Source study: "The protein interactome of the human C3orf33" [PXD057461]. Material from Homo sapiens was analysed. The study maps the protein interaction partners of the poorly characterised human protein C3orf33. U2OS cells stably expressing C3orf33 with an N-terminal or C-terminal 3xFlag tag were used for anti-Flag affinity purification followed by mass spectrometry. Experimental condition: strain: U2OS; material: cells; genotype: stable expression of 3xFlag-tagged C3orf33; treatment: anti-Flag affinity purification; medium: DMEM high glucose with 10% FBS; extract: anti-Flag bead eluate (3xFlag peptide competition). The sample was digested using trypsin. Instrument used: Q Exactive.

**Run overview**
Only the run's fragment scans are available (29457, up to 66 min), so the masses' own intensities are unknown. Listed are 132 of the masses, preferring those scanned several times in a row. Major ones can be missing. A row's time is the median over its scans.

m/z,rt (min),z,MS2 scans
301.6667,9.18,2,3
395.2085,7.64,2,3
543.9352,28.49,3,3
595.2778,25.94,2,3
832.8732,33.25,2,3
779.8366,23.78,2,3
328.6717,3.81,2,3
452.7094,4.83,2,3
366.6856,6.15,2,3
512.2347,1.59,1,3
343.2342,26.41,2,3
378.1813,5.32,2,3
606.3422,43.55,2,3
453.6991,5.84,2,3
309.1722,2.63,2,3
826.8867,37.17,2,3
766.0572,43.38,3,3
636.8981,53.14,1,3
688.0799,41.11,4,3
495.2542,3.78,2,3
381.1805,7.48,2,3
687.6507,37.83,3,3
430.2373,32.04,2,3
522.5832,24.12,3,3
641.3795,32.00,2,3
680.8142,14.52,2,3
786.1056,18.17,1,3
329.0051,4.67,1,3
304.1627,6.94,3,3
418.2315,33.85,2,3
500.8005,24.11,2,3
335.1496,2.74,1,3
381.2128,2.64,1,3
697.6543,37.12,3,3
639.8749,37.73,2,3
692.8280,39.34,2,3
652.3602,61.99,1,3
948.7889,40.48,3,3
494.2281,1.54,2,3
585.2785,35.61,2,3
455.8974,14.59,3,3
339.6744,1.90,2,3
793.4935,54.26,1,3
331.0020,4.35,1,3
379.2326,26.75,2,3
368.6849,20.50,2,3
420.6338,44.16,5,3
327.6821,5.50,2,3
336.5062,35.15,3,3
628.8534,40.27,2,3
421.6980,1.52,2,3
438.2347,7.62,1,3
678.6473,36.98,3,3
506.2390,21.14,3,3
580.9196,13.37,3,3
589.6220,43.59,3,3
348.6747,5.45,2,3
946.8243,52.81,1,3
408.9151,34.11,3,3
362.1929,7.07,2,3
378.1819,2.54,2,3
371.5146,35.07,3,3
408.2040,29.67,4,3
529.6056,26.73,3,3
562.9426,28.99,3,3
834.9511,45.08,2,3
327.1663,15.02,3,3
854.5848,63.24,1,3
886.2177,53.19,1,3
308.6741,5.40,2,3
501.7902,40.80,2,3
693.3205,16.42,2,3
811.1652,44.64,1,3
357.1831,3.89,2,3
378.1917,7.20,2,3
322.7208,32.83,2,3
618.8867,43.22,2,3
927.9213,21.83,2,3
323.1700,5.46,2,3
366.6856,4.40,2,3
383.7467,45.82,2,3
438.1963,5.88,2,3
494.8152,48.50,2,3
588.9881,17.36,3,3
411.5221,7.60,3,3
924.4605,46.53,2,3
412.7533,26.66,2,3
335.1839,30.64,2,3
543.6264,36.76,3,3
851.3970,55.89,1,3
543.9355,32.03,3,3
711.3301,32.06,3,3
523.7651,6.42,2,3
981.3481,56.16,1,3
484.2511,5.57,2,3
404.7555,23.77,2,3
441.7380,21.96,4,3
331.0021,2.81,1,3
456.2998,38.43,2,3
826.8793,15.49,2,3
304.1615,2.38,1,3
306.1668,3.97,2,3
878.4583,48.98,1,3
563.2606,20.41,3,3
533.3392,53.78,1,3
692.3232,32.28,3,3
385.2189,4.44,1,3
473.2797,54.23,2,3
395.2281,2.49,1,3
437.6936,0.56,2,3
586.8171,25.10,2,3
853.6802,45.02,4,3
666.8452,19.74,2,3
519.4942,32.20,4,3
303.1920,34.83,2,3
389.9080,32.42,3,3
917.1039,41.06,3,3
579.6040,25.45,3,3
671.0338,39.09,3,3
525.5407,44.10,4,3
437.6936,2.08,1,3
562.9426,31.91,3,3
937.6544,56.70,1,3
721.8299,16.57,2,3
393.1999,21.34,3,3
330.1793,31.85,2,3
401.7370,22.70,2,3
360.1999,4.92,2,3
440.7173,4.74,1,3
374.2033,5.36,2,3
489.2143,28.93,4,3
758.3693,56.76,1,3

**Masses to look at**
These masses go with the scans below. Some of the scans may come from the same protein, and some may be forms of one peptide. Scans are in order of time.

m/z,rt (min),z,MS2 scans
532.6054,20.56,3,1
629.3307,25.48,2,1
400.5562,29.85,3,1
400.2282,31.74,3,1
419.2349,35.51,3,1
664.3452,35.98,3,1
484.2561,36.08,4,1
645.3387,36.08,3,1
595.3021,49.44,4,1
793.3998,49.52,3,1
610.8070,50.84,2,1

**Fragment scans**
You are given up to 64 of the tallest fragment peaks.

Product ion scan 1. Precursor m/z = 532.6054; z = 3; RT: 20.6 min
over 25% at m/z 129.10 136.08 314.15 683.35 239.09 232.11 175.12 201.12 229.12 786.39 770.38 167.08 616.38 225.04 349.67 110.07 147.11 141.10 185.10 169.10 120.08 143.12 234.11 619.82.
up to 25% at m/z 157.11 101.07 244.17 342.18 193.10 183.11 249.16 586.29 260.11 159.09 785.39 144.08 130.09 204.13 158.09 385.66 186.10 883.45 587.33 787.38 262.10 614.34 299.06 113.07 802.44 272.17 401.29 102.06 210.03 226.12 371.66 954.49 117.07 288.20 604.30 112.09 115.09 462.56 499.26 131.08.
Likeliest peptide: LDSPAGTALSPSGH[+57.0215]TK 0.70 / another sequence or form 0.30
Source protein: Pyrroline-5-carboxylate reductase 1, mitochondrial (PYCR1, P32322), if the peptide is right
Annotation: 110.07 -> imm. H, 130.09 -> y1-NH3, 147.11 -> y1, 201.12 -> a2, 226.12 -> internal PAG, 229.12 -> b2, 342.18 -> y6++, 499.26 -> y4, 586.29 -> y5, 683.35 -> y6, 770.38 -> y7, 883.45 -> y8, 954.49 -> y9

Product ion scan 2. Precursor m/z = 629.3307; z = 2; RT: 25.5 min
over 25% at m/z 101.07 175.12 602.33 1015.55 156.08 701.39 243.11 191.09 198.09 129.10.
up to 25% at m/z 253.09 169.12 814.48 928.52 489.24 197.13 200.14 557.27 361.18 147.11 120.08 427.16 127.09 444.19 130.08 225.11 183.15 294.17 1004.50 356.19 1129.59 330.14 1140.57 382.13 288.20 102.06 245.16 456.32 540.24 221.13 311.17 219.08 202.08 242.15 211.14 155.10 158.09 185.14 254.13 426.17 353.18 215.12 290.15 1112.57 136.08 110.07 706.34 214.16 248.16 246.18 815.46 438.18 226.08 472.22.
Likeliest peptide: [+57.0215]-ANSNLVLQADR 0.70 / another sequence or form 0.30
Source protein: U5 small nuclear ribonucleoprotein 200 kDa helicase (SNRNP200, O75643), if the peptide is right
Annotation: 101.07 -> a1, 158.09 -> y1-NH3, 175.12 -> y1, 202.08 -> internal NS, 214.16 -> internal LQ-CO, 226.08 -> b2-NH3, 242.15 -> internal LQ, 243.11 -> b2, 290.15 -> y2, 330.14 -> b3, 361.18 -> y3, 426.17 -> b4-H2O, 427.16 -> b4-NH3, 444.19 -> b4, 472.22 -> y4-NH3, 489.24 -> y4, 540.24 -> b5-NH3, 557.27 -> b5, 602.33 -> y5, 701.39 -> y6, 814.48 -> y7, 928.52 -> y8, 1015.55 -> y9, 1112.57 -> y10-NH3, 1129.59 -> y10

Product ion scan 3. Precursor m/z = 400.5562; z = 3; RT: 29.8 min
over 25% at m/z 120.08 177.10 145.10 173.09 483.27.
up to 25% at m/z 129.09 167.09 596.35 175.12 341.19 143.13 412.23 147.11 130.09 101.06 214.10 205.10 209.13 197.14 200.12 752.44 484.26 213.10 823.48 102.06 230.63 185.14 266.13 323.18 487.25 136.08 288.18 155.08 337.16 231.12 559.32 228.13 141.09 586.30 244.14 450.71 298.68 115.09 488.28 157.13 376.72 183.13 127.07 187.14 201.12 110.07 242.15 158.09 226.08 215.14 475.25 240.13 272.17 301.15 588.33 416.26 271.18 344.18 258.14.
Likeliest peptide: GFTAAGVLAAH[+57.0215]K 0.90
Source protein: Pyrroline-5-carboxylate reductase 1, mitochondrial (PYCR1, P32322)
Annotation: 110.07 -> imm. H, 120.08 -> imm. F, 130.09 -> y1-NH3, 145.10 -> internal TA-CO, 147.11 -> y1, 155.08 -> internal TA-H2O, 173.09 -> internal TA, 177.10 -> a2, 205.10 -> b2, 228.13 -> internal AGV, 266.13 -> internal AH[+57.0215], 298.68 -> y5++, 301.15 -> internal TAAG, 323.18 -> y2-H2O, 337.16 -> internal AAH[+57.0215], 341.19 -> y2, 376.72 -> y7++, 412.23 -> y3, 483.27 -> y4, 586.30 -> b7-H2O, 596.35 -> y5, 752.44 -> y7, 823.48 -> y8

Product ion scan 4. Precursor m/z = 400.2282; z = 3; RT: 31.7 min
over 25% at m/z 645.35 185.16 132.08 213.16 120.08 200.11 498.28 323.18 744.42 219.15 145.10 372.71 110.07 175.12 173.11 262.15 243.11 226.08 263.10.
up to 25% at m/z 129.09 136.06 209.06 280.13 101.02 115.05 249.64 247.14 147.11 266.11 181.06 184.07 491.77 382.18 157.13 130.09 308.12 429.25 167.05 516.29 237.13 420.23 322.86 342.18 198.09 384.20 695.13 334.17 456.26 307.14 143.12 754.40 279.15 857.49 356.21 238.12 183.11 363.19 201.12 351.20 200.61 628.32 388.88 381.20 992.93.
Likeliest peptide: NQVLVFVHSR 0.99
Source protein: U5 small nuclear ribonucleoprotein 200 kDa helicase (SNRNP200, O75643)
Annotation: 110.07 -> imm. H, 120.08 -> imm. F, 175.12 -> y1, 185.16 -> internal VL-CO, 200.11 -> y3++, 213.16 -> internal VL, 219.15 -> internal VF-CO, 226.08 -> b2-NH3, 237.13 -> internal VH, 243.11 -> b2, 247.14 -> internal VF, 249.64 -> y4++, 262.15 -> y2, 323.18 -> y5++, 342.18 -> b3, 372.71 -> y6++, 381.20 -> y3-H2O, 382.18 -> y3-NH3, 384.20 -> internal FVH, 429.25 -> y7++, 498.28 -> y4, 628.32 -> y5-NH3, 645.35 -> y5, 744.42 -> y6

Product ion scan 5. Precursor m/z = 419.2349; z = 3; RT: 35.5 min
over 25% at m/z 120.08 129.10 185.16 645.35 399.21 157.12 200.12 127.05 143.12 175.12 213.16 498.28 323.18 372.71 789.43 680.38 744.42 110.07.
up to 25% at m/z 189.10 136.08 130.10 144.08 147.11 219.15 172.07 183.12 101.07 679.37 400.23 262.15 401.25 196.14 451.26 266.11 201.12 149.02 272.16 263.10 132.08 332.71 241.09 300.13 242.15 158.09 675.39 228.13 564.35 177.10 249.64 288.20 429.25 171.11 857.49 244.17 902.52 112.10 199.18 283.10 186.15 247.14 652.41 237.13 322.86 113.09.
Relative to scan 4, this peptide measures about 57.02 Da heavier. The peaks in common include scan 4's y2, y4, y4++, y5, y5++, y6, y6++ and y7++. Shifted by that mass: that scan's b2 to 300.13.
Likeliest peptide: [+57.0215]-NQVLVFVHSR 0.90
Source protein: U5 small nuclear ribonucleoprotein 200 kDa helicase (SNRNP200, O75643)
Annotation: 101.07 -> imm. Q, 110.07 -> imm. H, 120.08 -> imm. F, 144.08 -> a1, 158.09 -> y1-NH3, 172.07 -> b1, 175.12 -> y1, 249.64 -> y4++, 262.15 -> y2, 283.10 -> b2-NH3, 300.13 -> b2, 323.18 -> y5++, 372.71 -> y6++, 399.21 -> y3, 429.25 -> y7++, 498.28 -> y4, 645.35 -> y5, 744.42 -> y6, 857.49 -> b7

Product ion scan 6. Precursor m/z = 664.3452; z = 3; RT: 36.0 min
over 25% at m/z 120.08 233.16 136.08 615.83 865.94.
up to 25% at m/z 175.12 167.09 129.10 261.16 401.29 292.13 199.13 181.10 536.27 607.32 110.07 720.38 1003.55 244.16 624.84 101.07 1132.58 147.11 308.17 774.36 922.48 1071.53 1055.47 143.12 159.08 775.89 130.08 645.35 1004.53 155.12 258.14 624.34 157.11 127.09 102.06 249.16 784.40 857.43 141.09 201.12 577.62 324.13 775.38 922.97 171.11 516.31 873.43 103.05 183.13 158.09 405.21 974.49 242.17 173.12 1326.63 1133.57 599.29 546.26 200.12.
Likeliest peptide: FLYQLH[+57.0215]ETEKEDLIR 0.70 / another sequence or form 0.30
Source protein: U5 small nuclear ribonucleoprotein 200 kDa helicase (SNRNP200, O75643), if the peptide is right
Annotation: 101.07 -> imm. Q, 102.06 -> imm. E, 110.07 -> imm. H, 120.08 -> imm. F, 136.08 -> imm. Y, 158.09 -> y1-NH3, 175.12 -> y1, 233.16 -> a2, 258.14 -> internal EK, 261.16 -> b2, 292.13 -> internal YQ, 308.17 -> internal LH[+57.0215], 324.13 -> internal H[+57.0215]E, 401.29 -> y3, 405.21 -> internal LYQ, 516.31 -> y4, 577.62 -> y13+++, 645.35 -> y5, 720.38 -> y11++, 775.89 -> y12-NH3++, 865.94 -> y13++, 922.48 -> y14++, 1003.55 -> y8, 1071.53 -> b8-H2O, 1132.58 -> y9

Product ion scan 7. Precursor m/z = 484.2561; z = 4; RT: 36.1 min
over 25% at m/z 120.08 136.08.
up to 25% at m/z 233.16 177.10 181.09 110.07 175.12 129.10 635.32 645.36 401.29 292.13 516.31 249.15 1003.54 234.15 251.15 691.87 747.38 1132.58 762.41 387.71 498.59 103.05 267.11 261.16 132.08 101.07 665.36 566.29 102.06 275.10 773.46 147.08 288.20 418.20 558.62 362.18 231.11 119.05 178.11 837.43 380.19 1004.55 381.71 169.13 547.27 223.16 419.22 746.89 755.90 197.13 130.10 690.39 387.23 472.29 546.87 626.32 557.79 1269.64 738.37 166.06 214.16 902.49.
Likeliest peptide: FLYQLHETEKEDLIR 0.99
Source protein: U5 small nuclear ribonucleoprotein 200 kDa helicase (SNRNP200, O75643)
Annotation: 101.07 -> imm. Q, 102.06 -> imm. E, 110.07 -> imm. H, 120.08 -> imm. F, 136.08 -> imm. Y, 175.12 -> y1, 223.16 -> internal LH-CO, 233.16 -> a2, 251.15 -> internal LH, 261.16 -> b2, 267.11 -> internal HE, 288.20 -> y2, 292.13 -> internal YQ, 362.18 -> internal LHE-H2O, 380.19 -> internal LHE, 387.23 -> y6++, 401.29 -> y3, 516.31 -> y4, 557.79 -> y9-H2O++, 558.62 -> y13+++, 626.32 -> y10-H2O++, 635.32 -> y10++, 645.36 -> y5, 691.87 -> y11++, 746.89 -> y12-H2O++, 747.38 -> y12-NH3++, 755.90 -> y12++, 773.46 -> y6, 837.43 -> y13++, 902.49 -> y7, 1003.54 -> y8, 1132.58 -> y9, 1269.64 -> y10

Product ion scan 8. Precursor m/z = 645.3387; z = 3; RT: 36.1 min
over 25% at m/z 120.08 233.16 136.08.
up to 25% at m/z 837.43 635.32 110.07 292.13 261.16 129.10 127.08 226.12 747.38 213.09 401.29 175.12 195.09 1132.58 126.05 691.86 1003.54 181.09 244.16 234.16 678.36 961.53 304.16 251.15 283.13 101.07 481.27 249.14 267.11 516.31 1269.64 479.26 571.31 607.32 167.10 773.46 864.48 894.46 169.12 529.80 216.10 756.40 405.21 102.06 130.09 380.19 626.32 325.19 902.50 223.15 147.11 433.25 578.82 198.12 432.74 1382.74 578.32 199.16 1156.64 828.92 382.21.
The same neutral mass as scan 7, in a different charge state and at about the same time. Recurring here: that scan's y4, y6, y8, y9, y10, y10++, y11++ and y13++.
Likeliest peptide: FLYQLHETEKEDLIR 0.99
Source protein: U5 small nuclear ribonucleoprotein 200 kDa helicase (SNRNP200, O75643)
Annotation: 101.07 -> imm. Q, 102.06 -> imm. E, 110.07 -> imm. H, 120.08 -> imm. F, 136.08 -> imm. Y, 175.12 -> y1, 223.15 -> internal LH-CO, 233.16 -> a2, 251.15 -> internal LH, 261.16 -> b2, 267.11 -> internal HE, 292.13 -> internal YQ, 380.19 -> internal LHE, 401.29 -> y3, 405.21 -> internal LYQ, 516.31 -> y4, 626.32 -> y10-H2O++, 635.32 -> y10++, 691.86 -> y11++, 747.38 -> y12-NH3++, 773.46 -> y6, 837.43 -> y13++, 1003.54 -> y8, 1132.58 -> y9, 1269.64 -> y10

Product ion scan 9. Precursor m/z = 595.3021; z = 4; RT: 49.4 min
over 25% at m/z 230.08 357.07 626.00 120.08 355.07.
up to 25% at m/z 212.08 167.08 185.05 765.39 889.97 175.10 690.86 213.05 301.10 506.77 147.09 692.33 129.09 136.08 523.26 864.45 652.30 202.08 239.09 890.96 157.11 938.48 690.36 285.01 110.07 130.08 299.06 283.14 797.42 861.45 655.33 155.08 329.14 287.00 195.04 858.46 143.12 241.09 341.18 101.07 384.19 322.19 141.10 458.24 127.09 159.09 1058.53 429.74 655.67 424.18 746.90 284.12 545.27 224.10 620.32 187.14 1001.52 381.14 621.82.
Likeliest peptide: DNVSSPGGATIHALH[+57.0215]VLESGGFR 0.65 / DNVSSPGGATIH[+57.0215]ALHVLESGGFR 0.10 / another sequence or form 0.25
Source protein: Pyrroline-5-carboxylate reductase 1, mitochondrial (PYCR1, P32322), if the peptide is right
Annotation (best match): 110.07 -> imm. H, 120.08 -> imm. F, 127.09 -> internal PG-CO, 155.08 -> internal PG, 202.08 -> a2, 213.05 -> b2-NH3, 230.08 -> b2, 283.14 -> internal PGGA, 322.19 -> y2, 329.14 -> b3, 384.19 -> internal PGGAT, 523.26 -> y5, 621.82 -> y11++, 626.00 -> y18+++, 652.30 -> y6, 690.36 -> y12++, 690.86 -> y12++ isotope, 746.90 -> y13++, 765.39 -> y7, 797.42 -> y14++, 861.45 -> y16++, 864.45 -> y8, 889.97 -> y17++, 938.48 -> y18++, 1058.53 -> y9

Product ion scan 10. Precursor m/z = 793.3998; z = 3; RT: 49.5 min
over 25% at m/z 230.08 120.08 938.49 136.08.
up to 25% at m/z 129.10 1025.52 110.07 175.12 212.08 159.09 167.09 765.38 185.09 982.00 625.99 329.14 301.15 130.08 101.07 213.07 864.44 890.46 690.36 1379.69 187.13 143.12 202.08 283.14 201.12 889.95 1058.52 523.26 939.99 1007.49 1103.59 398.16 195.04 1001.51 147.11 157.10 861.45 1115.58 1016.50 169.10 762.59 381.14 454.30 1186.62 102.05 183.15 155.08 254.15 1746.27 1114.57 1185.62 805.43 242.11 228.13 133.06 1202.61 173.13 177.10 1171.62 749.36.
Likeliest peptide: DNVSSPGGATIH[+57.0215]ALHVLESGGFR 0.50 / DNVSSPGGATIHALH[+57.0215]VLESGGFR 0.25 / another sequence or form 0.25
Source protein: Pyrroline-5-carboxylate reductase 1, mitochondrial (PYCR1, P32322), if the peptide is right
Annotation (best match): 102.05 -> imm. E, 110.07 -> imm. H, 120.08 -> imm. F, 155.08 -> internal PG, 175.12 -> y1, 202.08 -> a2, 230.08 -> b2, 242.11 -> internal SPG, 283.14 -> internal PGGA, 301.15 -> a3, 329.14 -> b3, 398.16 -> b4-H2O, 523.26 -> y5, 690.36 -> y12++, 749.36 -> b15-NH3++, 765.38 -> y7, 861.45 -> y16++, 864.44 -> y8, 889.95 -> y17++, 890.46 -> y17++ isotope, 938.49 -> y18++, 982.00 -> y19++, 1001.51 -> y9, 1016.50 -> y20-H2O++, 1025.52 -> y20++, 1114.57 -> y10, 1115.58 -> y10 isotope, 1185.62 -> y11, 1186.62 -> y11 isotope, 1379.69 -> y12

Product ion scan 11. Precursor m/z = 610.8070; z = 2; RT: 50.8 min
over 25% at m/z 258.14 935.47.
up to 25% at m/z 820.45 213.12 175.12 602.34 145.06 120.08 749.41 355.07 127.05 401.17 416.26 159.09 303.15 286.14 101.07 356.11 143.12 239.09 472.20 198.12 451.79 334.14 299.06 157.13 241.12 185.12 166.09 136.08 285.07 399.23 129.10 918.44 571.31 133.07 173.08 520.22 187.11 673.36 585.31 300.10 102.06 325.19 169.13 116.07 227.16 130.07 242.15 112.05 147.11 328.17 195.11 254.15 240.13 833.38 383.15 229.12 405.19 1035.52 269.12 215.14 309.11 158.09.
Likeliest peptide: [+57.0215]-DIDAFWLQR 0.65 / D[+57.0215]IDAFWLQR 0.05 / another sequence or form 0.30
Source protein: U5 small nuclear ribonucleoprotein 200 kDa helicase (SNRNP200, O75643), if the peptide is right
Annotation (best match): 101.07 -> imm. Q, 120.08 -> imm. F, 145.06 -> a1, 158.09 -> y1-NH3, 159.09 -> imm. W, 175.12 -> y1, 229.12 -> internal ID, 242.15 -> internal LQ, 258.14 -> a2, 286.14 -> b2, 334.14 -> internal DAF, 383.15 -> b3-H2O, 399.23 -> y3-NH3, 401.17 -> b3, 405.19 -> internal AFW, 416.26 -> y3, 472.20 -> b4, 520.22 -> internal DAFW, 585.31 -> y4-NH3, 602.34 -> y4, 749.41 -> y5, 820.45 -> y6, 918.44 -> b7, 935.47 -> y7

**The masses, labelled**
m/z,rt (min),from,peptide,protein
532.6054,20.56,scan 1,LDSPAGTALSPSGH[+57.0215]TK (uncertain),"PYCR1, if the peptide is right"
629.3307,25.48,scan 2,[+57.0215]-ANSNLVLQADR (uncertain),"SNRNP200, if the peptide is right"
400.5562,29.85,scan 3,GFTAAGVLAAH[+57.0215]K,PYCR1
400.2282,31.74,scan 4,NQVLVFVHSR,SNRNP200
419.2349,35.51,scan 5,[+57.0215]-NQVLVFVHSR,SNRNP200
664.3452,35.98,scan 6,FLYQLH[+57.0215]ETEKEDLIR (uncertain),"SNRNP200, if the peptide is right"
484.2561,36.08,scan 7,FLYQLHETEKEDLIR,SNRNP200
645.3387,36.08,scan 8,FLYQLHETEKEDLIR,SNRNP200
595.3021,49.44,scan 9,DNVSSPGGATIHALH[+57.0215]VLESGGFR (uncertain),"PYCR1, if the peptide is right"
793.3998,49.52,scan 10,DNVSSPGGATIH[+57.0215]ALHVLESGGFR (only a guess),"PYCR1, if the peptide is right"
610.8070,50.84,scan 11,[+57.0215]-DIDAFWLQR (uncertain),"SNRNP200, if the peptide is right"

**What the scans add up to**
- Scans 4, 5, 7 and 8: 2 peptides of U5 small nuclear ribonucleoprotein 200 kDa helicase (SNRNP200, O75643). These scans cover residues 359-373 and 719-728 of its 2136 residues. Scans 2, 6 and 11 may belong here too.